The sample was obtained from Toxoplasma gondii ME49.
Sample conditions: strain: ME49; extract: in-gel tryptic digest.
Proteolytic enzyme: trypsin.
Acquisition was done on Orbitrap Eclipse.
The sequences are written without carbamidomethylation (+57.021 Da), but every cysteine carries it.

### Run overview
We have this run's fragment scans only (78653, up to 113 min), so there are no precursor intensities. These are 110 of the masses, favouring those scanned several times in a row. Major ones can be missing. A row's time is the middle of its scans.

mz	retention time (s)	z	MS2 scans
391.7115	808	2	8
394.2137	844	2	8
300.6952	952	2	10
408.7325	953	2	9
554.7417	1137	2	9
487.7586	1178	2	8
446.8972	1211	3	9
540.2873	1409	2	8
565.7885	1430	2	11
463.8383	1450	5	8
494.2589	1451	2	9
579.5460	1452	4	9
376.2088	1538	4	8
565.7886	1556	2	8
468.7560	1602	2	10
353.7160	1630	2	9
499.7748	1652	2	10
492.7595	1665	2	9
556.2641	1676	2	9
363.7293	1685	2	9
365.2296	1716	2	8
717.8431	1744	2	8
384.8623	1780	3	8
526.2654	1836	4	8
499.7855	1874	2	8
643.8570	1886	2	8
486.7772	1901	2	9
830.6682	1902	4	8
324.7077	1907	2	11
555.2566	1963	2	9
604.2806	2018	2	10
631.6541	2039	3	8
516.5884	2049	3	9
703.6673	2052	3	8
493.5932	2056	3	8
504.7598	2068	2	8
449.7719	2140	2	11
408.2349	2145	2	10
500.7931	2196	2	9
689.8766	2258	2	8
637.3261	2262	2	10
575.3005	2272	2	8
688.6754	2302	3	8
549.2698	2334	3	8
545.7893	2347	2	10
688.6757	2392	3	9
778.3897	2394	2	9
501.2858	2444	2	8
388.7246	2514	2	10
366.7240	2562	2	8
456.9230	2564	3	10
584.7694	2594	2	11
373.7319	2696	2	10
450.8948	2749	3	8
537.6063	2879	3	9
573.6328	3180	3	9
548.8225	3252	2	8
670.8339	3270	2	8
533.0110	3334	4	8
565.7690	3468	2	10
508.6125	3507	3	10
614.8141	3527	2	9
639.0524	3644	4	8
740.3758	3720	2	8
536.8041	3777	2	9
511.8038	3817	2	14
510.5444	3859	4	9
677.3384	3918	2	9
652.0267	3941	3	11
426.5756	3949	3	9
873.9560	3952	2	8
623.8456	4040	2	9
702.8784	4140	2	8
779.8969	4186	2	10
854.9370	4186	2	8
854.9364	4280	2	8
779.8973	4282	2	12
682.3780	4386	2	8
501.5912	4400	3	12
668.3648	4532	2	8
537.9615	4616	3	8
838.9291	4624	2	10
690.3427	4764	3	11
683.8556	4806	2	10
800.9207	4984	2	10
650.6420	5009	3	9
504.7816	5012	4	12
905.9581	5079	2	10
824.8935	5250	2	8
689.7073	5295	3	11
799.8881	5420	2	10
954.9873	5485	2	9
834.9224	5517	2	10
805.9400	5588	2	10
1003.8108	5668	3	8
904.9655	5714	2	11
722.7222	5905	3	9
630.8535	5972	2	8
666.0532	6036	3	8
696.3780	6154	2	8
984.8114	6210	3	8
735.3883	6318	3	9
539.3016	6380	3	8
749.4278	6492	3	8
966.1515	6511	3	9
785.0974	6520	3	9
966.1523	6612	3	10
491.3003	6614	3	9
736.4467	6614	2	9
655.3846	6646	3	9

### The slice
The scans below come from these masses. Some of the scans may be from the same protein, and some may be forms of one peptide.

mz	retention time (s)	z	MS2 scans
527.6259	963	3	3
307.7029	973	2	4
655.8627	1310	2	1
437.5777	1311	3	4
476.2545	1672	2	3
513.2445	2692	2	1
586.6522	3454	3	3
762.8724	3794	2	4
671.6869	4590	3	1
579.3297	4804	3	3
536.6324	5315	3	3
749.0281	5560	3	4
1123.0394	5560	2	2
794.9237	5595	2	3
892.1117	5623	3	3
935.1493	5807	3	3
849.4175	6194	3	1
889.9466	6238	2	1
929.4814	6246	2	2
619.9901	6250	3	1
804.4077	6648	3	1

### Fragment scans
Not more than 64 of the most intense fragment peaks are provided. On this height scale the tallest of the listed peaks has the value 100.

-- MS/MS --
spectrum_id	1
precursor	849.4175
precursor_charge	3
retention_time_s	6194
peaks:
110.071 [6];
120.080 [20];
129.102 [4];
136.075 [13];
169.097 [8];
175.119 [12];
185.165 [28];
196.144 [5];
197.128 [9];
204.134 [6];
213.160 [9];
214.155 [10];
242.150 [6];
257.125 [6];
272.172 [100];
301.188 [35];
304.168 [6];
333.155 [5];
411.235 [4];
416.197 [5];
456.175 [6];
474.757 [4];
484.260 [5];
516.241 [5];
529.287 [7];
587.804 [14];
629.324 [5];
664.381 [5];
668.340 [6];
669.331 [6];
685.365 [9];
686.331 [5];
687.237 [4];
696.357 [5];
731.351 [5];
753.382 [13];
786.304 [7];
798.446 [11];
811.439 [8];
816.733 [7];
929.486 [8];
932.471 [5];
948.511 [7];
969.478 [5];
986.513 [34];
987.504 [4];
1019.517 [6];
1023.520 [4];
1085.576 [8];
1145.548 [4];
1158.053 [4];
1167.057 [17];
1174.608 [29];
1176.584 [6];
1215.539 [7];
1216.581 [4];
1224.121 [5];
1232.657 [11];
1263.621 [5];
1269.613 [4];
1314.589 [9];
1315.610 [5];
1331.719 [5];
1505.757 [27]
Fragment assignments:
| m/z | ion |
|---|---|
| 120.080 | imm F |
| 129.102 | y_1-H2O |
| 204.134 | y_2 |
| 301.188 | y_3 |
| 304.168 | int. FVG |
| 411.235 | y_4-H2O |
| 416.197 | b_4 |
| 456.175 | int. PNED |
| 529.287 | b_5 |
| 668.340 | y_6-NH3 |
| 685.365 | y_6 |
| 798.446 | y_7 |
| 929.486 | y_8 |
| 969.478 | y_9-NH3 |
| 986.513 | y_9 |
| 1085.576 | y_10 |
| 1232.657 | y_11 |
| 1314.589 | b_12 |
| 1331.719 | y_12 |
Candidate: GIMNLPNEDCAVFVGMLQQQPGK (confidence 90%)
Protein: Eukaryotic translation initiation factor 3 subunit K (TGME49_262040, A0A125YTI0)

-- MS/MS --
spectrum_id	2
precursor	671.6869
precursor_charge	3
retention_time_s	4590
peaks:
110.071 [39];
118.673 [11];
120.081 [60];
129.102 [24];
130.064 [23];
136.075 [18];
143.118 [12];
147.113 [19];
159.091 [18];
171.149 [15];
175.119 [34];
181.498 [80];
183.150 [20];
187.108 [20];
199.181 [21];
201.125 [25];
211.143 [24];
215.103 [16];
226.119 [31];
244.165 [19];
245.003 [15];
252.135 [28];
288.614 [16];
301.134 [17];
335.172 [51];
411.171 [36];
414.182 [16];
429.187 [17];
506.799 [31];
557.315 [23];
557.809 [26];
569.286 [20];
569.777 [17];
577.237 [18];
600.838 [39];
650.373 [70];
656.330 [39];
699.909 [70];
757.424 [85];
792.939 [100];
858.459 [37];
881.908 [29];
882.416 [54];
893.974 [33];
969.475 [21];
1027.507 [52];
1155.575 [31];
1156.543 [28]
Fragment assignments:
| m/z | ion |
|---|---|
| 175.119 | y_1 |
| 187.108 | int. VS |
| 201.125 | int. SI |
| 215.103 | int. DV |
| 411.171 | b_4-H2O |
| 429.187 | b_4 |
| 506.799 | y_9²⁺ |
| 557.315 | y_10²⁺ |
| 600.838 | y_11²⁺ |
| 650.373 | y_12²⁺ |
| 699.909 | y_13²⁺ |
| 757.424 | y_14²⁺ |
| 792.939 | y_15²⁺ |
| 858.459 | y_16²⁺ |
| 893.974 | y_17²⁺ |
Candidate: EPAMADVVSTPGLVDSIRR (confidence 99%)
Protein: Eukaryotic translation initiation factor 3 subunit K (TGME49_262040, A0A125YTI0)

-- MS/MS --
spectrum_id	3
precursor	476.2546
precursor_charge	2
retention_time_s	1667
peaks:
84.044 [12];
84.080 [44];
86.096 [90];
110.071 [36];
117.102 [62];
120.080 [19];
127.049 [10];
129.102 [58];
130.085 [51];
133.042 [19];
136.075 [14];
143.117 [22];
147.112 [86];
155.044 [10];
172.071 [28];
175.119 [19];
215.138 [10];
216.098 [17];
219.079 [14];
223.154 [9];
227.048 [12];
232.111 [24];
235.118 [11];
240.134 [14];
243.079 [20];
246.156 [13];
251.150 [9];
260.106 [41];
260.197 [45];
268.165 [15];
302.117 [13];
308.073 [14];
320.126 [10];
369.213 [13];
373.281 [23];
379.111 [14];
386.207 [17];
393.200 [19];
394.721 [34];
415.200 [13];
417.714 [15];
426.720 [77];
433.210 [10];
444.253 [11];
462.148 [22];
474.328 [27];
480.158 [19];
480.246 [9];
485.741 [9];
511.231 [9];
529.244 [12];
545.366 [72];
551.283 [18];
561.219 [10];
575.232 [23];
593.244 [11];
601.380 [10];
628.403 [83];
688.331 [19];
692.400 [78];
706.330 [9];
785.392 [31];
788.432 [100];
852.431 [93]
Fragment assignments:
| m/z | ion |
|---|---|
| 84.080 | imm K-NH3 |
| 86.096 | imm L/I |
| 129.102 | y_1-H2O |
| 130.085 | y_1-NH3 |
| 133.042 | imm C(cam) |
| 147.112 | y_1 |
| 215.138 | int. TL |
| 219.079 | int. M(ox)A |
| 232.111 | a_2 |
| 260.106 | b_2 |
| 260.197 | y_2 |
| 302.117 | int. M(ox)AT-H2O |
| 308.073 | int. CM(ox) |
| 320.126 | int. M(ox)AT |
| 373.281 | y_3 |
| 379.111 | int. CM(ox)A |
| 394.721 | y_7-CH4SO²⁺ |
| 417.714 | y_7-H2O²⁺ |
| 426.720 | y_7²⁺ |
| 433.210 | int. M(ox)ATL |
| 444.253 | precursor-CH4SO²⁺ |
| 474.328 | y_4 |
| 480.158 | int. CM(ox)AT |
| 545.366 | y_5 |
| 561.219 | b_5-H2O |
| 628.403 | y_6-CH4SO |
| 692.400 | y_6 |
| 788.432 | y_7-CH4SO |
| 852.431 | y_7 |
Candidate: VCM(ox)ATLLK (confidence 99%)
Protein: Eukaryotic translation initiation factor 3 subunit K (TGME49_262040, A0A125YTI0)

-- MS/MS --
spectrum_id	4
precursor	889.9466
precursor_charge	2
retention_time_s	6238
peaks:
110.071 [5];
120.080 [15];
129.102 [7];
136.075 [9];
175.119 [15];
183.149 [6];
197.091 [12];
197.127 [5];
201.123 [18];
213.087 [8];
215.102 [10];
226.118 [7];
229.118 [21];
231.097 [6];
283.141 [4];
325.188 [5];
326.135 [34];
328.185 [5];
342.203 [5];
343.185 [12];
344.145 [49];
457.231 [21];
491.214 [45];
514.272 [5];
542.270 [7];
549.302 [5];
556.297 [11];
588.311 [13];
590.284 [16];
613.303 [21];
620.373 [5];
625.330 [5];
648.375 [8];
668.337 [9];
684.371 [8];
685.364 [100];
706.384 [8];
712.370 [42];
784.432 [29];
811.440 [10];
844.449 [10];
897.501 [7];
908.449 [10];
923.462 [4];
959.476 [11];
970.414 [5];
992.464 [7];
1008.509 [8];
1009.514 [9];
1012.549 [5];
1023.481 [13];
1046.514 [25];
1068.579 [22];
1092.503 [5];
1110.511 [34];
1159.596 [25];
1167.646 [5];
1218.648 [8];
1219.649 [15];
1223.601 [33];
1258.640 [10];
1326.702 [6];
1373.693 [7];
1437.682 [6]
Fragment assignments:
| m/z | ion |
|---|---|
| 175.119 | y_1 |
| 201.123 | a_2 |
| 229.118 | b_2 |
| 328.185 | int. LDV |
| 342.203 | b_3 |
| 457.231 | b_4 |
| 556.297 | b_5 |
| 588.311 | y_5-NH3 |
| 706.384 | y_6 |
| 844.449 | y_8-CH4SO |
| 908.449 | y_8 |
| 959.476 | y_9-CH4SO |
| 1023.481 | y_9 |
| 1046.514 | y_10-CH4SO |
| 1092.503 | y_10-H2O |
| 1110.511 | y_10 |
| 1159.596 | y_11-CH4SO |
| 1223.601 | y_11 |
| 1373.693 | y_13-CH4SO |
| 1437.682 | y_13 |
Candidate: DLLDVLSDSDTM(ox)AVLR (confidence 99%)
Protein: Uncharacterized protein (TGME49_223270, S8GEL4)

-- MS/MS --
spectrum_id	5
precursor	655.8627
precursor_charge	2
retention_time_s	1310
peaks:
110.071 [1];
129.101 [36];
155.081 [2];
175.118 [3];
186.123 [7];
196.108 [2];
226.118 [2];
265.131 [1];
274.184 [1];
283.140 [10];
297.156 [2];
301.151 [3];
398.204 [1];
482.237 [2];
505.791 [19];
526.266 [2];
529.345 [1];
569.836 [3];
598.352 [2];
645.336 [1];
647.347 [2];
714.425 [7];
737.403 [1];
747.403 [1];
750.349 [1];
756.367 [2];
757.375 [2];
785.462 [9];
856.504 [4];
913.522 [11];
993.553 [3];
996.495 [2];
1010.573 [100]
Fragment assignments:
| m/z | ion |
|---|---|
| 155.081 | int. PG |
| 175.118 | y_1 |
| 186.123 | int. GK |
| 226.118 | int. PGA |
| 274.184 | y_2 |
| 283.140 | b_3-H2O |
| 297.156 | int. PGAA |
| 301.151 | b_3 |
| 398.204 | b_4 |
| 482.237 | int. PGAAGQ |
| 505.791 | y_11²⁺ |
| 526.266 | b_6 |
| 529.345 | y_5 |
| 569.836 | y_12²⁺ |
| 598.352 | y_13²⁺ |
| 647.347 | precursor-NH3²⁺ |
| 714.425 | y_7 |
| 785.462 | y_8 |
| 856.504 | y_9 |
| 913.522 | y_10 |
| 993.553 | y_11-NH3 |
| 1010.573 | y_11 |
Candidate: DGKPGAAGQALAVR (confidence 99%)
Protein: Eukaryotic translation initiation factor 3 subunit K (TGME49_262040, A0A125YTI0)

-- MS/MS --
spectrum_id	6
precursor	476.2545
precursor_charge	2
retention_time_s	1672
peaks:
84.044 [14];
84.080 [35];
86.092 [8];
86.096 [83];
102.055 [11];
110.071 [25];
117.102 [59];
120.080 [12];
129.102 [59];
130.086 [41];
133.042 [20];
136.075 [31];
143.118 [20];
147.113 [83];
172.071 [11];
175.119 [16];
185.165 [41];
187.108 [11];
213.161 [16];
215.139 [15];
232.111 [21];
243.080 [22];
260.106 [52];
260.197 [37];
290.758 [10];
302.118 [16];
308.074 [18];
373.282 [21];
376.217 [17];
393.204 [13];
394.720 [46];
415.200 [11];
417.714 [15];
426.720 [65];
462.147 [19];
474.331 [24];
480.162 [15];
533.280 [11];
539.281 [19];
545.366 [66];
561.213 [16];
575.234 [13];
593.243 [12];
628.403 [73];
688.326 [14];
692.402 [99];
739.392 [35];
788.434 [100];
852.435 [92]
Same precursor as scan 3 and at about the same time. Shared peaks include that scan's y_1, y_2, y_3, y_4, y_5, y_6, y_7 and y_7²⁺.
Fragment assignments:
| m/z | ion |
|---|---|
| 84.080 | imm K-NH3 |
| 86.096 | imm L/I |
| 129.102 | y_1-H2O |
| 130.086 | y_1-NH3 |
| 133.042 | imm C(cam) |
| 147.113 | y_1 |
| 215.139 | int. TL |
| 232.111 | a_2 |
| 260.106 | b_2 |
| 260.197 | y_2 |
| 308.074 | int. CM(ox) |
| 373.282 | y_3 |
| 394.720 | y_7-CH4SO²⁺ |
| 417.714 | y_7-H2O²⁺ |
| 426.720 | y_7²⁺ |
| 474.331 | y_4 |
| 480.162 | int. CM(ox)AT |
| 545.366 | y_5 |
| 561.213 | b_5-H2O |
| 628.403 | y_6-CH4SO |
| 692.402 | y_6 |
| 788.434 | y_7-CH4SO |
| 852.435 | y_7 |
Candidate: VCM(ox)ATLLK (confidence 99%)
Protein: Eukaryotic translation initiation factor 3 subunit K (TGME49_262040, A0A125YTI0)

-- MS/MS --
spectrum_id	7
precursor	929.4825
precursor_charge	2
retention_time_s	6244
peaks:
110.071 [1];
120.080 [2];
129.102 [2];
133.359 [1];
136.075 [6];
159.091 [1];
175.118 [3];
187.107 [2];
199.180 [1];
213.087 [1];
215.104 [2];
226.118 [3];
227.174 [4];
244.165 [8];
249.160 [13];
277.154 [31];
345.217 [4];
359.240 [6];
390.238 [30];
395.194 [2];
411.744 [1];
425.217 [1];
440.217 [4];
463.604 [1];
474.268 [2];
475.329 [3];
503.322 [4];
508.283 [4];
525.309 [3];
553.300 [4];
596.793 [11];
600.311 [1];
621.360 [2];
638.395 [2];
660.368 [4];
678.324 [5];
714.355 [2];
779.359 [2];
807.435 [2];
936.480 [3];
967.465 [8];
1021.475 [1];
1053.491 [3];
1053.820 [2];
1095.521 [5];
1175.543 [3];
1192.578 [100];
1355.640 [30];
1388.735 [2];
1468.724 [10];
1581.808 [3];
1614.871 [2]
Fragment assignments:
| m/z | ion |
|---|---|
| 120.080 | imm F |
| 136.075 | imm Y |
| 175.118 | y_1 |
| 187.107 | int. SV |
| 199.180 | int. LL-CO |
| 215.104 | int. VD |
| 226.118 | int. PQ |
| 227.174 | int. LL |
| 249.160 | a_2 |
| 277.154 | b_2 |
| 359.240 | y_3 |
| 390.238 | b_3 |
| 474.268 | y_4 |
| 475.329 | a_4 |
| 503.322 | b_4 |
| 553.300 | int. YLLY |
| 596.793 | y_10²⁺ |
| 660.368 | y_6 |
| 678.324 | y_11²⁺ |
| 807.435 | y_7 |
| 967.465 | y_8 |
| 1095.521 | y_9 |
| 1175.543 | y_10-NH3 |
| 1192.578 | y_10 |
| 1355.640 | y_11 |
| 1468.724 | y_12 |
| 1581.808 | y_13 |
Candidate: LYLLYPQCFSVDLAR (confidence 99%)
Protein: Eukaryotic translation initiation factor 3 subunit K (TGME49_262040, A0A125YTI0)

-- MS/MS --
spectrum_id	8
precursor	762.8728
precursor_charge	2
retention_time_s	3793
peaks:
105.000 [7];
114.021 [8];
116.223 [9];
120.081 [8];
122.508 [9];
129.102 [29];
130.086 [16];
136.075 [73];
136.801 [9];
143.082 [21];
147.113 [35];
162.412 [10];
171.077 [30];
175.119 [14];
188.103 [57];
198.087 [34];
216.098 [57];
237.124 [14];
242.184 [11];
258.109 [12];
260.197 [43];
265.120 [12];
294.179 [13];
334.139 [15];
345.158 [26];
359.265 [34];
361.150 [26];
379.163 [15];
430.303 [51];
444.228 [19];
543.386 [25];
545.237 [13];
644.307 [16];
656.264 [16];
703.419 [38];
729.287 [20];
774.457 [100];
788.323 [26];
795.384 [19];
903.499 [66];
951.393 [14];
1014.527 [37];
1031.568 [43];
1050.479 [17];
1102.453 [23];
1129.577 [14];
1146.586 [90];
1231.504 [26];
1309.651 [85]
Fragment assignments:
| m/z | ion |
|---|---|
| 129.102 | y_1-H2O |
| 130.086 | y_1-NH3 |
| 136.075 | imm Y |
| 147.113 | y_1 |
| 188.103 | a_2 |
| 198.087 | b_2-H2O |
| 216.098 | b_2 |
| 237.124 | int. TY-CO |
| 258.109 | int. QE |
| 260.197 | y_2 |
| 265.120 | int. TY |
| 345.158 | int. ACL |
| 359.265 | y_3 |
| 361.150 | b_3-H2O |
| 379.163 | b_3 |
| 430.303 | y_4 |
| 444.228 | int. CLAV |
| 543.386 | y_5 |
| 703.419 | y_6 |
| 774.457 | y_7 |
| 903.499 | y_8 |
| 1014.527 | y_9-NH3 |
| 1031.568 | y_9 |
| 1146.586 | y_10 |
| 1309.651 | y_11 |
Candidate: NTYDQEACLAVLK (confidence 99%)
Protein: Eukaryotic translation initiation factor 3 subunit K (TGME49_262040, A0A125YTI0)

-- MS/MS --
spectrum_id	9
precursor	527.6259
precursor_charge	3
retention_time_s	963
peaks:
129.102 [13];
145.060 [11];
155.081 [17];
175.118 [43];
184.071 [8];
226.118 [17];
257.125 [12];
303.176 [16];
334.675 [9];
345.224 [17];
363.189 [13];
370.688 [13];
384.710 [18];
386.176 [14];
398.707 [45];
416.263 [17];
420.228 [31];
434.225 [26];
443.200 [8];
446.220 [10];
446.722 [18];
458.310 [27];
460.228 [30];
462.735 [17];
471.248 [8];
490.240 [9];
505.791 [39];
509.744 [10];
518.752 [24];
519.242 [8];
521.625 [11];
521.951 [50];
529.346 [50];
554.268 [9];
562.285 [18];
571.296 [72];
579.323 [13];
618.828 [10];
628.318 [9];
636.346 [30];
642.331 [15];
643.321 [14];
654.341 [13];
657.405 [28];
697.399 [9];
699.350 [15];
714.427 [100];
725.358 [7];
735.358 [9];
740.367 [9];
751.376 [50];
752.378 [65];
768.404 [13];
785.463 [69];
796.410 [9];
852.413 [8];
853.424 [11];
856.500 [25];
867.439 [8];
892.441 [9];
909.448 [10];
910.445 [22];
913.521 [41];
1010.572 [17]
Compared with scan 5, this peptide measures about 270.15 Da heavier. Recurring here: that scan's y_1, y_5, y_7, y_8, y_9, y_10, y_11 and y_11²⁺. Moved by the same mass: scan 5's b_3 to 571.296 (b_5 here), b_6 to 796.410 (b_8 here).
Fragment assignments:
| m/z | ion |
|---|---|
| 155.081 | int. PG |
| 175.118 | y_1 |
| 226.118 | int. PGA |
| 257.125 | int. AGQ |
| 334.675 | b_6²⁺ |
| 345.224 | y_3 |
| 363.189 | b_7²⁺ |
| 386.176 | b_3 |
| 398.707 | b_8²⁺ |
| 434.225 | b_9²⁺ |
| 443.200 | b_4 |
| 458.310 | y_4 |
| 462.735 | b_10²⁺ |
| 505.791 | y_11²⁺ |
| 521.625 | precursor-H2O³⁺ |
| 521.951 | precursor-NH3³⁺ |
| 529.346 | y_5 |
| 554.268 | b_5-NH3 |
| 562.285 | b_12²⁺ |
| 571.296 | b_5 |
| 618.828 | b_13²⁺ |
| 654.341 | b_14²⁺ |
| 657.405 | y_6 |
| 697.399 | y_7-NH3 |
| 714.427 | y_7 |
| 785.463 | y_8 |
| 796.410 | b_8 |
| 856.500 | y_9 |
| 867.439 | b_9 |
| 913.521 | y_10 |
| 1010.572 | y_11 |
Candidate: NRDGKPGAAGQALAVR (confidence 99%)
Protein: Eukaryotic translation initiation factor 3 subunit K (TGME49_262040, A0A125YTI0)

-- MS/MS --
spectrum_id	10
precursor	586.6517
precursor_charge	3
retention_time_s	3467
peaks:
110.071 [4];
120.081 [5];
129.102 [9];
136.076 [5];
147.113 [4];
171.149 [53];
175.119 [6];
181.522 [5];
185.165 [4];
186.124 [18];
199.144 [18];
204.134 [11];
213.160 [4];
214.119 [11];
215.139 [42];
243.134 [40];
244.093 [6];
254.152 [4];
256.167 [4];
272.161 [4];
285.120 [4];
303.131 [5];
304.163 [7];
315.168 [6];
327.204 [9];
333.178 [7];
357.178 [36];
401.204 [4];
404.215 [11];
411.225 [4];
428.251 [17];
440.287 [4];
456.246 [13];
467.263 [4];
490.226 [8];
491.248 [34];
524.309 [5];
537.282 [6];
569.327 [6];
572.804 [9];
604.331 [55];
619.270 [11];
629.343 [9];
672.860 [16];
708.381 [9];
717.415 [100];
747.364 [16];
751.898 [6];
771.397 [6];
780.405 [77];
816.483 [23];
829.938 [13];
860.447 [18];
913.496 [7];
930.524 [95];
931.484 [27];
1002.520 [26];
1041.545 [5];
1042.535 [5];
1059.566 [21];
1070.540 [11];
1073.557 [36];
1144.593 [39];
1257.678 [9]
Fragment assignments:
| m/z | ion |
|---|---|
| 171.149 | a_2 |
| 175.119 | y_1 |
| 199.144 | b_2 |
| 214.119 | int. AAA |
| 254.152 | int. ASL-H2O |
| 256.167 | b_3 |
| 272.161 | int. ASL |
| 303.131 | int. GSAS |
| 304.163 | y_2 |
| 315.168 | int. KEG |
| 327.204 | int. LAAA |
| 428.251 | int. LKEG |
| 490.226 | y_4 |
| 537.282 | y_10²⁺ |
| 572.804 | y_11²⁺ |
| 619.270 | y_5 |
| 629.343 | y_12²⁺ |
| 672.860 | y_13²⁺ |
| 708.381 | y_14²⁺ |
| 747.364 | y_6 |
| 751.898 | y_15²⁺ |
| 771.397 | y_16-H2O²⁺ |
| 780.405 | y_16²⁺ |
| 829.938 | y_17²⁺ |
| 860.447 | y_7 |
| 931.484 | y_8 |
| 1002.520 | y_9 |
| 1073.557 | y_10 |
| 1144.593 | y_11 |
| 1257.678 | y_12 |
Candidate: VVGSASLAAAALKEGEER (confidence 99%)
Protein: Eukaryotic translation initiation factor 3 subunit K (TGME49_262040, A0A125YTI0)
Further peaks fit a co-eluting peptide: LENVLLSAEGK (2+), giving y_1 147.113, y_2 204.134, b_2 243.134, y_3 333.178, b_3 357.178, y_4 404.215, b_4 456.246, y_5 491.248, b_5 569.327, y_6 604.331, y_7 717.415, y_8 816.483, y_9 930.524, y_10 1059.566

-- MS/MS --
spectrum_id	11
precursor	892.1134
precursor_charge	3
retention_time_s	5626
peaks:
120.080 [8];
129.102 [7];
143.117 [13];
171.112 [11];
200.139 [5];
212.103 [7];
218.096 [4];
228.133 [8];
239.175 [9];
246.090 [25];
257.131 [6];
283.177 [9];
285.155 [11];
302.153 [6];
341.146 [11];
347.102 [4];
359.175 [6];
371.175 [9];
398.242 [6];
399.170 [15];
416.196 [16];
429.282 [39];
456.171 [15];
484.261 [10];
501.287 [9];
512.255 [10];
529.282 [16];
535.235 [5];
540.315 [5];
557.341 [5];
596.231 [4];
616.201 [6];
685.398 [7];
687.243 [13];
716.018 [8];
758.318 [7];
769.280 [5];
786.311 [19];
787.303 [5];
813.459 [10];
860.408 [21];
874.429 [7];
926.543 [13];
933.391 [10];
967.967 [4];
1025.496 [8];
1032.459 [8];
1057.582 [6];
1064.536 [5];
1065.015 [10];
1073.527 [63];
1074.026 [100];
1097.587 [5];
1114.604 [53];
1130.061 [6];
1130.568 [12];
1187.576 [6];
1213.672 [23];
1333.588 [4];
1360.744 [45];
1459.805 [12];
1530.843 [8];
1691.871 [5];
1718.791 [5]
Against scan 1, the neutral mass is about 128.09 Da heavier. Recurring here: scan 1's b_4 and b_5. Shifted by that mass: that scan's y_3 to 429.282 (y_4 here), y_6 to 813.459 (y_7 here), y_7 to 926.543 (y_8 here), y_8 to 1057.582 (y_9 here), y_9 to 1114.604 (y_10 here).
Fragment assignments:
| m/z | ion |
|---|---|
| 120.080 | imm F |
| 129.102 | y_1-H2O |
| 143.117 | a_2 |
| 171.112 | b_2 |
| 200.139 | int. NL-CO |
| 212.103 | int. PN |
| 218.096 | int. MN-CO |
| 228.133 | int. NL |
| 246.090 | int. MN |
| 283.177 | int. PGK |
| 302.153 | b_3 |
| 341.146 | int. PNE |
| 347.102 | int. DCA |
| 359.175 | int. IMN |
| 399.170 | b_4-NH3 |
| 416.196 | b_4 |
| 429.282 | y_4 |
| 456.171 | int. PNED |
| 501.287 | a_5 |
| 512.255 | b_5-NH3 |
| 529.282 | b_5 |
| 540.315 | y_5-NH3 |
| 557.341 | y_5 |
| 616.201 | int. PNEDC |
| 685.398 | y_6 |
| 687.243 | int. PNEDCA |
| 813.459 | y_7 |
| 926.543 | y_8 |
| 967.967 | y_17²⁺ |
| 1057.582 | y_9 |
| 1065.015 | y_19-NH3²⁺ |
| 1073.527 | y_19²⁺ |
| 1074.026 | y_19²⁺+i |
| 1097.587 | y_10-NH3 |
| 1114.604 | y_10 |
| 1130.061 | y_20²⁺ |
| 1130.568 | y_20²⁺+i |
| 1213.672 | y_11 |
| 1360.744 | y_12 |
| 1459.805 | y_13 |
| 1530.843 | y_14 |
Candidate: GIMNLPNEDCAVFVGMLQQQPGKK (confidence 99%)
Protein: Eukaryotic translation initiation factor 3 subunit K (TGME49_262040, A0A125YTI0)

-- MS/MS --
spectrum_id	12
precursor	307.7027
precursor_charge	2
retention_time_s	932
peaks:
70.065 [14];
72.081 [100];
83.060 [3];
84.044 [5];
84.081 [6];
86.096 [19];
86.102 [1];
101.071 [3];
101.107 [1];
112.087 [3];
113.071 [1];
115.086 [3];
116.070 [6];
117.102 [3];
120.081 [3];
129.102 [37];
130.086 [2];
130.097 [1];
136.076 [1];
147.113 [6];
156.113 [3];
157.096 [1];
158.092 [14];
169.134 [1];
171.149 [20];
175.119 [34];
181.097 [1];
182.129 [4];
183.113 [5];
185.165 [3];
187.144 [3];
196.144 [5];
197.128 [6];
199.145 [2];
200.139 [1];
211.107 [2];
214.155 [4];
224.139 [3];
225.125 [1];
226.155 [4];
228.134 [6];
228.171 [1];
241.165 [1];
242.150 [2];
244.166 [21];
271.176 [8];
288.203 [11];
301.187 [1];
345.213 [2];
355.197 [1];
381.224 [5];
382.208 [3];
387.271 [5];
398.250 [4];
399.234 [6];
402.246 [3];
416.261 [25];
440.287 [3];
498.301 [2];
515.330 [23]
Fragment assignments: none
Candidate: unassigned

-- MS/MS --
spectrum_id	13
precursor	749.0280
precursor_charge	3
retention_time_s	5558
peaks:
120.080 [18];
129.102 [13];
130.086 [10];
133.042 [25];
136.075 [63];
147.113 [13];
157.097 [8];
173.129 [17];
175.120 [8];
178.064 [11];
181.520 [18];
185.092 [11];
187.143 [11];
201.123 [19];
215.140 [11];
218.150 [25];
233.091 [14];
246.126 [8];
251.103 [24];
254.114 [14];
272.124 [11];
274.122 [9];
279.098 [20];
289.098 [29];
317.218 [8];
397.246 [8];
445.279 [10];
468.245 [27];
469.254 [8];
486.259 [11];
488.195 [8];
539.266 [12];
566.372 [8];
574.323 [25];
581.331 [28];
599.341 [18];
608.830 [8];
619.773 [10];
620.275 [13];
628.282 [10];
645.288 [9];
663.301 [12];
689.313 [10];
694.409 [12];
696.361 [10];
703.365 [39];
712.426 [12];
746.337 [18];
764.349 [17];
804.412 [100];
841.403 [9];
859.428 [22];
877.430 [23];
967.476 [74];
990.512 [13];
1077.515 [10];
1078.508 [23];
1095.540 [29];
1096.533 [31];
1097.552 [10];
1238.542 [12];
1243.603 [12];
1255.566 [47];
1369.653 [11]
Fragment assignments:
| m/z | ion |
|---|---|
| 129.102 | y_1-H2O |
| 130.086 | y_1-NH3 |
| 133.042 | imm C(cam) |
| 136.075 | imm Y |
| 147.113 | y_1 |
| 157.097 | int. PS-CO |
| 185.092 | int. PS |
| 187.143 | int. LT-CO |
| 201.123 | y_2-NH3 |
| 215.140 | int. LT |
| 218.150 | y_2 |
| 246.126 | int. LC-CO |
| 251.103 | a_2 |
| 254.114 | int. PSS-H2O |
| 272.124 | int. PSS |
| 274.122 | int. LC |
| 279.098 | b_2 |
| 289.098 | int. CQ |
| 317.218 | y_3 |
| 445.279 | y_4 |
| 486.259 | int. PSSLT |
| 539.266 | y_9-H2O²⁺ |
| 574.323 | y_5 |
| 599.341 | int. PSSLTL |
| 619.773 | y_10-NH3²⁺ |
| 620.275 | y_10-NH3²⁺+i |
| 628.282 | y_10²⁺ |
| 645.288 | b_6-H2O |
| 663.301 | b_6 |
| 703.365 | y_6 |
| 746.337 | b_7-H2O |
| 764.349 | b_7 |
| 804.412 | y_7 |
| 859.428 | b_8-H2O |
| 877.430 | b_8 |
| 967.476 | y_8 |
| 990.512 | b_9 |
| 1077.515 | y_9-H2O |
| 1078.508 | y_9-NH3 |
| 1095.540 | y_9 |
| 1238.542 | y_10-NH3 |
| 1255.566 | y_10 |
Candidate: YDPSSLTLLCQYTEEQVAK (confidence 99%)
Protein: Eukaryotic translation initiation factor 3 subunit K (TGME49_262040, A0A125YTI0)

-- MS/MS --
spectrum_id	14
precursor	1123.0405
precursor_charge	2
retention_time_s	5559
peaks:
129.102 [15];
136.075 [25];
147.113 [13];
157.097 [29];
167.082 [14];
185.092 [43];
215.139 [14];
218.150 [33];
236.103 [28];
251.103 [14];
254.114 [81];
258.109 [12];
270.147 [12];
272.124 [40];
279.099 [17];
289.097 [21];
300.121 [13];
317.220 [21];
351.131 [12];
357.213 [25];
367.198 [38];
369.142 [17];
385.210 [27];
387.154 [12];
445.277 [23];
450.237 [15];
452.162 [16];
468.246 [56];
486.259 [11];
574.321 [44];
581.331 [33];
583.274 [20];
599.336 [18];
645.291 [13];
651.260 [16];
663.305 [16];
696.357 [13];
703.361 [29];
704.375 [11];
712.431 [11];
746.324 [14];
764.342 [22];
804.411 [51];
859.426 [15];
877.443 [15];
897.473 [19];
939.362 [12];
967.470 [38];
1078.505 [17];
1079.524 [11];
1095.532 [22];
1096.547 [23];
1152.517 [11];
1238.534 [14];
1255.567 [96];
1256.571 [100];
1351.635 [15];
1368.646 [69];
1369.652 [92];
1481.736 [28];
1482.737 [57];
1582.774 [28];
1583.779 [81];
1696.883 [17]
Same neutral mass as scan 13, in a different charge state and at about the same time. The peaks in common include scan 13's y_3, y_4, y_5, y_6, y_7, y_8, y_9 and y_10.
Fragment assignments:
| m/z | ion |
|---|---|
| 129.102 | y_1-H2O |
| 136.075 | imm Y |
| 147.113 | y_1 |
| 218.150 | y_2 |
| 251.103 | a_2 |
| 254.114 | int. PSS-H2O |
| 272.124 | int. PSS |
| 279.099 | b_2 |
| 300.121 | int. DPS |
| 317.220 | y_3 |
| 369.142 | int. EEQ-H2O |
| 385.210 | int. PSSL |
| 387.154 | int. EEQ |
| 445.277 | y_4 |
| 452.162 | int. CQY |
| 486.259 | int. PSSLT |
| 574.321 | y_5 |
| 599.336 | int. PSSLTL |
| 645.291 | b_6-H2O |
| 663.305 | b_6 |
| 703.361 | y_6 |
| 746.324 | b_7-H2O |
| 764.342 | b_7 |
| 804.411 | y_7 |
| 859.426 | b_8-H2O |
| 877.443 | b_8 |
| 967.470 | y_8 |
| 1078.505 | y_9-NH3 |
| 1095.532 | y_9 |
| 1238.534 | y_10-NH3 |
| 1255.567 | y_10 |
| 1256.571 | y_10+i |
| 1351.635 | y_11-NH3 |
| 1368.646 | y_11 |
| 1369.652 | y_11+i |
| 1481.736 | y_12 |
| 1582.774 | y_13 |
Candidate: YDPSSLTLLCQYTEEQVAK (confidence 99%)
Protein: Eukaryotic translation initiation factor 3 subunit K (TGME49_262040, A0A125YTI0)

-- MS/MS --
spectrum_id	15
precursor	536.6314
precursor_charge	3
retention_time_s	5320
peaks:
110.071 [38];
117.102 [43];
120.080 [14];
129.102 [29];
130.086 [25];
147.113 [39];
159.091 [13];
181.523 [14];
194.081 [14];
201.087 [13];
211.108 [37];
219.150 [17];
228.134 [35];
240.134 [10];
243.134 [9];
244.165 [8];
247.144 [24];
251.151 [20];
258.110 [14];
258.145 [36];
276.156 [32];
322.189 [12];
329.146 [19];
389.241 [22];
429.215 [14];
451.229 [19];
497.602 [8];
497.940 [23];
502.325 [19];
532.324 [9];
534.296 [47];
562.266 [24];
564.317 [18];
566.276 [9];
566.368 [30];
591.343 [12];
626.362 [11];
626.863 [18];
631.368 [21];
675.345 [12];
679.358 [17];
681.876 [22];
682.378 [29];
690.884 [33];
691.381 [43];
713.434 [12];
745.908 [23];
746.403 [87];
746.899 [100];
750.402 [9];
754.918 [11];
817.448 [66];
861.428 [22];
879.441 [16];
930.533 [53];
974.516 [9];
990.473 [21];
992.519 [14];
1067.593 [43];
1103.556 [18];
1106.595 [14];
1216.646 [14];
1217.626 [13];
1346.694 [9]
Fragment assignments:
| m/z | ion |
|---|---|
| 110.071 | imm H |
| 129.102 | y_1-H2O |
| 130.086 | y_1-NH3 |
| 147.113 | y_1 |
| 159.091 | imm W |
| 201.087 | int. EA |
| 211.108 | b_2-NH3 |
| 228.134 | b_2 |
| 243.134 | int. EL |
| 251.151 | int. IH |
| 258.110 | int. QE |
| 258.145 | y_2-H2O |
| 276.156 | y_2 |
| 322.189 | int. AIH |
| 329.146 | int. QEA |
| 389.241 | y_3 |
| 429.215 | int. LWE |
| 451.229 | int. EAIH |
| 502.325 | y_4 |
| 534.296 | y_8²⁺ |
| 566.276 | int. HLWE |
| 626.362 | y_10²⁺ |
| 631.368 | y_5 |
| 681.876 | y_11-H2O²⁺ |
| 682.378 | y_11-NH3²⁺ |
| 690.884 | y_11²⁺ |
| 691.381 | y_11²⁺+i |
| 745.908 | y_12-H2O²⁺ |
| 746.403 | y_12-NH3²⁺ |
| 746.899 | y_12-NH3²⁺+i |
| 754.918 | y_12²⁺ |
| 817.448 | y_6 |
| 930.533 | y_7 |
| 1067.593 | y_8 |
Candidate: VQEAIHLWELLEK (confidence 99%)
Protein: Eukaryotic translation initiation factor 3 subunit K (TGME49_262040, A0A125YTI0)

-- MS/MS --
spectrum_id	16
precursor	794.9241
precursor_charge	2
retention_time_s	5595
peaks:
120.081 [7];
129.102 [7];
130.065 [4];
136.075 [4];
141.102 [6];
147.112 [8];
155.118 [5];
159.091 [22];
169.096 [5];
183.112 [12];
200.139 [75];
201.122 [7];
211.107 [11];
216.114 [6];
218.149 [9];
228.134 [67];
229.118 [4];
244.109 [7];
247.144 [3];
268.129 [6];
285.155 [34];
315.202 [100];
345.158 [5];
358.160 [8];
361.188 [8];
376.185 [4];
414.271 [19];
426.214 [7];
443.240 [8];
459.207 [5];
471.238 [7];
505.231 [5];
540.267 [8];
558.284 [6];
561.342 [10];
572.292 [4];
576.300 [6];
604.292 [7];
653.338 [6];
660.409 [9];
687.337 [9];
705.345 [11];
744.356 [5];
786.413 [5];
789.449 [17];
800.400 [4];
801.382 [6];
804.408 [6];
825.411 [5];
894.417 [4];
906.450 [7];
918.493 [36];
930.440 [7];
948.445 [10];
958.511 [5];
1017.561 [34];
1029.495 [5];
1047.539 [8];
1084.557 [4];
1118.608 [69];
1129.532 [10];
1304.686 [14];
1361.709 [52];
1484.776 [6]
Fragment assignments:
| m/z | ion |
|---|---|
| 120.081 | imm F |
| 129.102 | y_1-H2O |
| 141.102 | int. PA-CO |
| 147.112 | y_1 |
| 159.091 | imm W |
| 169.096 | int. PA |
| 200.139 | a_2 |
| 201.122 | y_2-NH3 |
| 211.107 | b_2-NH3 |
| 216.114 | int. GW-CO |
| 218.149 | y_2 |
| 228.134 | b_2 |
| 229.118 | int. VE |
| 244.109 | int. GW |
| 247.144 | int. VF |
| 268.129 | b_3-NH3 |
| 285.155 | b_3 |
| 315.202 | y_3 |
| 345.158 | int. GWT |
| 358.160 | int. VEE |
| 376.185 | int. EVF |
| 414.271 | y_4 |
| 443.240 | a_4 |
| 459.207 | int. TVEE |
| 471.238 | b_4 |
| 505.231 | int. EEVF |
| 561.342 | y_5 |
| 653.338 | b_6-H2O |
| 660.409 | y_6 |
| 786.413 | precursor-NH3²⁺ |
| 789.449 | y_7 |
| 800.400 | b_7 |
| 918.493 | y_8 |
| 1017.561 | y_9 |
| 1118.608 | y_10 |
| 1304.686 | y_11 |
| 1361.709 | y_12 |
Candidate: NLGWTVEEVFVPAK (confidence 99%)
Protein: Eukaryotic translation initiation factor 3 subunit K (TGME49_262040, A0A125YTI0)

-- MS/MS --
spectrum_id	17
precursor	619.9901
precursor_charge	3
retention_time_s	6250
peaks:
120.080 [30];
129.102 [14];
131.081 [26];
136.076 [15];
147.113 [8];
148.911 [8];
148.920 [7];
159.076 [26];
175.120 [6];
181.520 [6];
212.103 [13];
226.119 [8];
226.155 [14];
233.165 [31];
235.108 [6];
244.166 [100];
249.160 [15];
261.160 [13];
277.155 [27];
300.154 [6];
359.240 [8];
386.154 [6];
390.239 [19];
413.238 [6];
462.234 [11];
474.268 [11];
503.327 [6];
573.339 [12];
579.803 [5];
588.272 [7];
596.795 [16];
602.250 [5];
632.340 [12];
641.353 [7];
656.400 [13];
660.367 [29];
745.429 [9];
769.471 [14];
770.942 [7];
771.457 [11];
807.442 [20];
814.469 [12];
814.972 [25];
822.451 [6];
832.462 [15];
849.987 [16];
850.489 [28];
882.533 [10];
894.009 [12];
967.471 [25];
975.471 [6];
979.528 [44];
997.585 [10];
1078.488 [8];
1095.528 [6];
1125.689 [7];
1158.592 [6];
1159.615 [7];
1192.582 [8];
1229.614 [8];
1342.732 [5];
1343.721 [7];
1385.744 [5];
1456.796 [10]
The same neutral mass as scan 7, in a different charge state and at about the same time. Recurring here: scan 7's y_3, y_4, y_6, y_7, y_8, y_9, y_10 and y_10²⁺.
Fragment assignments:
| m/z | ion |
|---|---|
| 120.080 | imm F |
| 136.076 | imm Y |
| 175.120 | y_1 |
| 249.160 | a_2 |
| 277.155 | b_2 |
| 300.154 | int. DLA |
| 359.240 | y_3 |
| 386.154 | int. PQC |
| 390.239 | b_3 |
| 474.268 | y_4 |
| 503.327 | b_4 |
| 573.339 | y_5 |
| 596.795 | y_10²⁺ |
| 660.367 | y_6 |
| 745.429 | b_6-H2O |
| 807.442 | y_7 |
| 967.471 | y_8 |
| 1095.528 | y_9 |
| 1192.582 | y_10 |
Candidate: LYLLYPQCFSVDLAR (confidence 99%)
Protein: Eukaryotic translation initiation factor 3 subunit K (TGME49_262040, A0A125YTI0)
Further peaks fit a co-eluting peptide: FIFSLGIWEK (2+), giving y_1 147.113, b_2 261.160, y_3 462.234, y_5 632.340, y_7 832.462, y_8 979.528

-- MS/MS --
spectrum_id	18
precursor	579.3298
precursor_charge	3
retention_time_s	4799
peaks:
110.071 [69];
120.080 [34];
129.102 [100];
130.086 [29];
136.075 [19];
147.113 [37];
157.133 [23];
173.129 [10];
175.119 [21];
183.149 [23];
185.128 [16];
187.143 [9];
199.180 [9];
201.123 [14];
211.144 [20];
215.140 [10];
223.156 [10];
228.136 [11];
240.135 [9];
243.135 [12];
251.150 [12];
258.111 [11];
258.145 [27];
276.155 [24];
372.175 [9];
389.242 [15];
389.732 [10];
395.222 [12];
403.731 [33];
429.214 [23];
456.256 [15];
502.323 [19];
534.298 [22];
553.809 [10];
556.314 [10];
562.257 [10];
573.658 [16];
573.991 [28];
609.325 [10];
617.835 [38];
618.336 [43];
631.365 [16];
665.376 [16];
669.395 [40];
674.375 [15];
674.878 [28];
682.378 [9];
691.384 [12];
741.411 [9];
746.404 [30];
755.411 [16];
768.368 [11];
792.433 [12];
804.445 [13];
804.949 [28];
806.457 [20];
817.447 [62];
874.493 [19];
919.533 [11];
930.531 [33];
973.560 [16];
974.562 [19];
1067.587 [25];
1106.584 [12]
Relative to scan 15, this peptide measures about 128.10 Da heavier. Shared peaks include that scan's y_2, y_3, y_4, y_5, y_6, y_7, y_8 and y_8²⁺.
Fragment assignments:
| m/z | ion |
|---|---|
| 110.071 | imm H |
| 129.102 | y_1-H2O |
| 130.086 | y_1-NH3 |
| 147.113 | y_1 |
| 157.133 | int. AI-CO |
| 185.128 | int. AI |
| 211.144 | b_2-NH3 |
| 215.140 | int. EL-CO |
| 223.156 | int. IH-CO |
| 228.136 | int. VQ |
| 243.135 | int. EL |
| 251.150 | int. IH |
| 258.111 | int. QE |
| 258.145 | y_2-H2O |
| 276.155 | y_2 |
| 389.242 | y_3 |
| 395.222 | b_7-NH3²⁺ |
| 403.731 | b_7²⁺ |
| 429.214 | int. LWE |
| 502.323 | y_4 |
| 534.298 | y_8²⁺ |
| 556.314 | b_5 |
| 573.658 | precursor-NH3³⁺ |
| 573.991 | precursor-NH3³⁺+i |
| 609.325 | b_10-NH3²⁺ |
| 617.835 | b_10²⁺ |
| 618.336 | b_10²⁺+i |
| 631.365 | y_5 |
| 665.376 | b_11-H2O²⁺ |
| 669.395 | b_6 |
| 674.375 | b_11²⁺ |
| 682.378 | y_11-NH3²⁺ |
| 746.404 | y_12-NH3²⁺ |
| 804.445 | y_13²⁺ |
| 806.457 | b_7 |
| 817.447 | y_6 |
| 919.533 | b_8 |
| 930.531 | y_7 |
| 1067.587 | y_8 |
Candidate: KVQEAIHLWELLEK (confidence 99%)
Protein: Eukaryotic translation initiation factor 3 subunit K (TGME49_262040, A0A125YTI0)

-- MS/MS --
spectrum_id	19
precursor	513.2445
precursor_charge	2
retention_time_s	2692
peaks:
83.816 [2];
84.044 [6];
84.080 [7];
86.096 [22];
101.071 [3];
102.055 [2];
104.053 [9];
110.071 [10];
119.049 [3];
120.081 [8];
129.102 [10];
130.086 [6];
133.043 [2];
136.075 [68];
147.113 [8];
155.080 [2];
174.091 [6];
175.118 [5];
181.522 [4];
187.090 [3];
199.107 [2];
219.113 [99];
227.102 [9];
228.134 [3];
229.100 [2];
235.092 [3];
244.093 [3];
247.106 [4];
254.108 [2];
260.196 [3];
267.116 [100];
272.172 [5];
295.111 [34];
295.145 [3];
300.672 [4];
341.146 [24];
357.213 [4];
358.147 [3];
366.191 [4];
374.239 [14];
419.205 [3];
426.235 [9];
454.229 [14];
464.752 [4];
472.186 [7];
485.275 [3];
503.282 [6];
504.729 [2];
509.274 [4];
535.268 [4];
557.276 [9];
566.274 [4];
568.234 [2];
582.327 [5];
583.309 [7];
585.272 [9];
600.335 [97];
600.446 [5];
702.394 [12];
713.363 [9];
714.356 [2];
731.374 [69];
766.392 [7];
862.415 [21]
Fragment assignments:
| m/z | ion |
|---|---|
| 84.044 | imm E-H2O |
| 84.080 | imm K-NH3 |
| 86.096 | imm L/I |
| 102.055 | imm E |
| 104.053 | imm M |
| 129.102 | y_1-H2O |
| 130.086 | y_1-NH3 |
| 136.075 | imm Y |
| 147.113 | y_1 |
| 199.107 | int. PE-CO |
| 227.102 | int. PE |
| 228.134 | int. NL |
| 229.100 | int. MP |
| 244.093 | int. EN |
| 260.196 | y_2 |
| 267.116 | a_2 |
| 295.111 | b_2 |
| 300.672 | y_5²⁺ |
| 341.146 | int. PEN |
| 357.213 | y_3-NH3 |
| 366.191 | y_6²⁺ |
| 374.239 | y_3 |
| 454.229 | int. PENL |
| 472.186 | int. MPEN |
| 485.275 | y_4-H2O |
| 503.282 | y_4 |
| 504.729 | precursor-NH3²⁺ |
| 582.327 | y_5-H2O |
| 583.309 | y_5-NH3 |
| 600.335 | y_5 |
| 713.363 | y_6-H2O |
| 731.374 | y_6 |
| 862.415 | y_7 |
Candidate: YMMPENLK (confidence 99%)
Protein: Eukaryotic translation initiation factor 3 subunit K (TGME49_262040, A0A125YTI0)

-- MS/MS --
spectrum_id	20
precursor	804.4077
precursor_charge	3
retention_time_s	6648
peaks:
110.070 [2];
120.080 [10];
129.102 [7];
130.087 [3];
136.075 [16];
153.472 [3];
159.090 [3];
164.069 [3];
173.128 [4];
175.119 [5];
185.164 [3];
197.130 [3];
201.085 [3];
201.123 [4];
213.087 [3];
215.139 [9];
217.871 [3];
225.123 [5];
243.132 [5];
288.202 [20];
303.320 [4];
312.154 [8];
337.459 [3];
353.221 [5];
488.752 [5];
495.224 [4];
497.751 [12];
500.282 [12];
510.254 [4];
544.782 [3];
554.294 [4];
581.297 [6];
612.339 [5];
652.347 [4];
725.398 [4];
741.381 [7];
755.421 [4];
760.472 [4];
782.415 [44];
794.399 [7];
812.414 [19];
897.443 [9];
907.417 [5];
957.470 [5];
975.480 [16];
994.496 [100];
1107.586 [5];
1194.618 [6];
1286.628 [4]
Fragment assignments:
| m/z | ion |
|---|---|
| 136.075 | imm Y |
| 173.128 | int. SL-CO |
| 175.119 | y_1 |
| 201.123 | int. SL |
| 213.087 | int. PD |
| 215.139 | a_2 |
| 225.123 | b_2-H2O |
| 243.132 | b_2 |
| 288.202 | y_2 |
| 488.752 | y_9-H2O²⁺ |
| 497.751 | y_9²⁺ |
| 500.282 | y_4 |
| 510.254 | b_5-H2O |
| 554.294 | y_10²⁺ |
| 581.297 | b_6-H2O |
| 725.398 | y_6 |
| 741.381 | b_8 |
| 782.415 | y_7 |
| 794.399 | b_9-H2O |
| 812.414 | b_9 |
| 897.443 | y_8 |
| 957.470 | b_10-H2O |
| 975.480 | b_10 |
| 994.496 | y_9 |
| 1107.586 | y_10 |
| 1194.618 | y_11 |
| 1286.628 | b_13-H2O |
Candidate: ELGVEAAAAYLESLPDGPQPDLR (confidence 99%)
Protein: Uncharacterized protein (TGME49_223270, S8GEL4)

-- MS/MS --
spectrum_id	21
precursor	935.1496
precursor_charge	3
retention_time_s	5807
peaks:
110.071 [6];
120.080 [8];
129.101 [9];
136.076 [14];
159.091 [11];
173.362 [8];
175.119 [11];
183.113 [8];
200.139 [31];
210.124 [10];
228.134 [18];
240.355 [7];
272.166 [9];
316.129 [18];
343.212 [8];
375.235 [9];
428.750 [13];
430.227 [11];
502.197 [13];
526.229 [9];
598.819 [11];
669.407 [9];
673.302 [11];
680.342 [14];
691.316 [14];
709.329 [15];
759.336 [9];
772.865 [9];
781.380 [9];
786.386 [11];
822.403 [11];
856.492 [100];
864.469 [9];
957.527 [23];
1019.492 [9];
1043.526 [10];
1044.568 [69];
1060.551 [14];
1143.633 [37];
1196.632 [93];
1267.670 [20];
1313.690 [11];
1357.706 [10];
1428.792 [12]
Fragment assignments:
| m/z | ion |
|---|---|
| 120.080 | imm F |
| 159.091 | imm W |
| 175.119 | y_1 |
| 200.139 | a_2 |
| 210.124 | b_2-H2O |
| 228.134 | b_2 |
| 316.129 | int. WE |
| 375.235 | y_3 |
| 428.750 | y_8²⁺ |
| 502.197 | int. PAM(ox)AD |
| 526.229 | b_4-NH3 |
| 673.302 | b_5-NH3 |
| 772.865 | b_13-NH3²⁺ |
| 781.380 | b_13²⁺ |
| 786.386 | b_6-NH3 |
| 822.403 | b_14-NH3²⁺ |
| 856.492 | y_8 |
| 957.527 | y_9 |
| 1043.526 | b_8-NH3 |
| 1044.568 | y_10 |
| 1060.551 | b_8 |
| 1143.633 | y_11 |
| 1357.706 | y_13 |
| 1428.792 | y_14 |
Candidate: QVWEFLKEPAM(ox)ADVVSTPGLVDSIR (confidence 90%)
Protein: Eukaryotic translation initiation factor 3 subunit K (TGME49_262040, A0A125YTI0)

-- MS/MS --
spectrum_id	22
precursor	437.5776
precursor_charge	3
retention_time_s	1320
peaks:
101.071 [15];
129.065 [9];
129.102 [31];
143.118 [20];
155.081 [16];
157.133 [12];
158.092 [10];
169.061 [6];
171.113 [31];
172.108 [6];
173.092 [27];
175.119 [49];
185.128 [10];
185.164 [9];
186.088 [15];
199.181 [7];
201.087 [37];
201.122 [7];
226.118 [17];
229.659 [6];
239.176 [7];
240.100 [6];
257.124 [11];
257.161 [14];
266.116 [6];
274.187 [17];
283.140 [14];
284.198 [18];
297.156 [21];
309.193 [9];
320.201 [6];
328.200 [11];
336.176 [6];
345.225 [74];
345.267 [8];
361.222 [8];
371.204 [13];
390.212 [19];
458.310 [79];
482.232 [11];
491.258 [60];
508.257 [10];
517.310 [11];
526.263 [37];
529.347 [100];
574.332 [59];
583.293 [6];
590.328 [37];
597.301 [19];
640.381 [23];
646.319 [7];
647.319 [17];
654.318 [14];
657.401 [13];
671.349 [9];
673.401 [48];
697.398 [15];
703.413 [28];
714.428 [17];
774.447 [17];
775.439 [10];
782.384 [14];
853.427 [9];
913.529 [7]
Same neutral mass as scan 5, at another charge and at about the same time. Recurring here: scan 5's b_6, y_1, y_2, y_5, y_7 and y_10.
Fragment assignments:
| m/z | ion |
|---|---|
| 101.071 | imm Q |
| 129.065 | int. GA |
| 143.118 | int. AV-CO |
| 155.081 | int. PG |
| 157.133 | int. AL-CO |
| 158.092 | y_1-NH3 |
| 171.113 | int. AV |
| 175.119 | y_1 |
| 185.128 | int. AL |
| 186.088 | int. GQ |
| 226.118 | int. PGA |
| 229.659 | y_4²⁺ |
| 257.124 | int. AGQ |
| 257.161 | y_2-NH3 |
| 274.187 | y_2 |
| 283.140 | b_3-H2O |
| 284.198 | int. LAV |
| 297.156 | int. PGAA |
| 328.200 | y_3-NH3 |
| 345.225 | y_3 |
| 458.310 | y_4 |
| 508.257 | b_6-H2O |
| 526.263 | b_6 |
| 529.347 | y_5 |
| 597.301 | b_7 |
| 640.381 | y_6-NH3 |
| 654.318 | b_8 |
| 657.401 | y_6 |
| 697.398 | y_7-NH3 |
| 714.428 | y_7 |
| 782.384 | b_9 |
| 853.427 | b_10 |
| 913.529 | y_10 |
Candidate: DGKPGAAGQALAVR (confidence 99%)
Protein: Eukaryotic translation initiation factor 3 subunit K (TGME49_262040, A0A125YTI0)
Further peaks fit a co-eluting peptide: AEVGGVSVR (2+), giving b_2 201.087, y_3 361.222, y_5 517.310, y_6 574.332, y_7 673.401

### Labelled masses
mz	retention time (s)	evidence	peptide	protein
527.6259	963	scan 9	NRDGKPGAAGQALAVR	Eukaryotic translation initiation factor 3 subunit K (A0A125YTI0)
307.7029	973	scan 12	unlabelled	-
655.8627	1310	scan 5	DGKPGAAGQALAVR	Eukaryotic translation initiation factor 3 subunit K (A0A125YTI0)
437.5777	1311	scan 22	DGKPGAAGQALAVR	Eukaryotic translation initiation factor 3 subunit K (A0A125YTI0)
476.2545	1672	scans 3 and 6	VCM(ox)ATLLK	Eukaryotic translation initiation factor 3 subunit K (A0A125YTI0)
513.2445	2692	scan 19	YMMPENLK	Eukaryotic translation initiation factor 3 subunit K (A0A125YTI0)
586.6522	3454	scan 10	VVGSASLAAAALKEGEER	Eukaryotic translation initiation factor 3 subunit K (A0A125YTI0)
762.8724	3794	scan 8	NTYDQEACLAVLK	Eukaryotic translation initiation factor 3 subunit K (A0A125YTI0)
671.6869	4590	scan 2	EPAMADVVSTPGLVDSIRR	Eukaryotic translation initiation factor 3 subunit K (A0A125YTI0)
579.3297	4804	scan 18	KVQEAIHLWELLEK	Eukaryotic translation initiation factor 3 subunit K (A0A125YTI0)
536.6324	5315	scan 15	VQEAIHLWELLEK	Eukaryotic translation initiation factor 3 subunit K (A0A125YTI0)
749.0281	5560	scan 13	YDPSSLTLLCQYTEEQVAK	Eukaryotic translation initiation factor 3 subunit K (A0A125YTI0)
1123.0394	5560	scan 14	YDPSSLTLLCQYTEEQVAK	Eukaryotic translation initiation factor 3 subunit K (A0A125YTI0)
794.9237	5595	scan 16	NLGWTVEEVFVPAK	Eukaryotic translation initiation factor 3 subunit K (A0A125YTI0)
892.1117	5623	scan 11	GIMNLPNEDCAVFVGMLQQQPGKK	Eukaryotic translation initiation factor 3 subunit K (A0A125YTI0)
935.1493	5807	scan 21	QVWEFLKEPAM(ox)ADVVSTPGLVDSIR	Eukaryotic translation initiation factor 3 subunit K (A0A125YTI0)
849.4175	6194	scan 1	GIMNLPNEDCAVFVGMLQQQPGK	Eukaryotic translation initiation factor 3 subunit K (A0A125YTI0)
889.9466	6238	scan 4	DLLDVLSDSDTM(ox)AVLR	Uncharacterized protein (S8GEL4)
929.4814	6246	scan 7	LYLLYPQCFSVDLAR	Eukaryotic translation initiation factor 3 subunit K (A0A125YTI0)
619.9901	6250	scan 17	LYLLYPQCFSVDLAR	Eukaryotic translation initiation factor 3 subunit K (A0A125YTI0)
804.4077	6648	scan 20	ELGVEAAAAYLESLPDGPQPDLR	Uncharacterized protein (S8GEL4)

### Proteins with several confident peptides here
- Scans 1, 2, 3, 5, 6, 7, 8, 9, 10, 11, 13, 14, 15, 16, 17, 18, 19, 21 and 22: 15 peptides of Eukaryotic translation initiation factor 3 subunit K (TGME49_262040, A0A125YTI0). These scans cover residues 27-73, 79-102, 106-119, 124-149, 186-199, 213-230, 233-248 and 254-269 of its 269 residues.
- Scans 4 and 20: 2 peptides of Uncharacterized protein (TGME49_223270, S8GEL4). These scans cover residues 842-857 and 1198-1220 of its 1352 residues.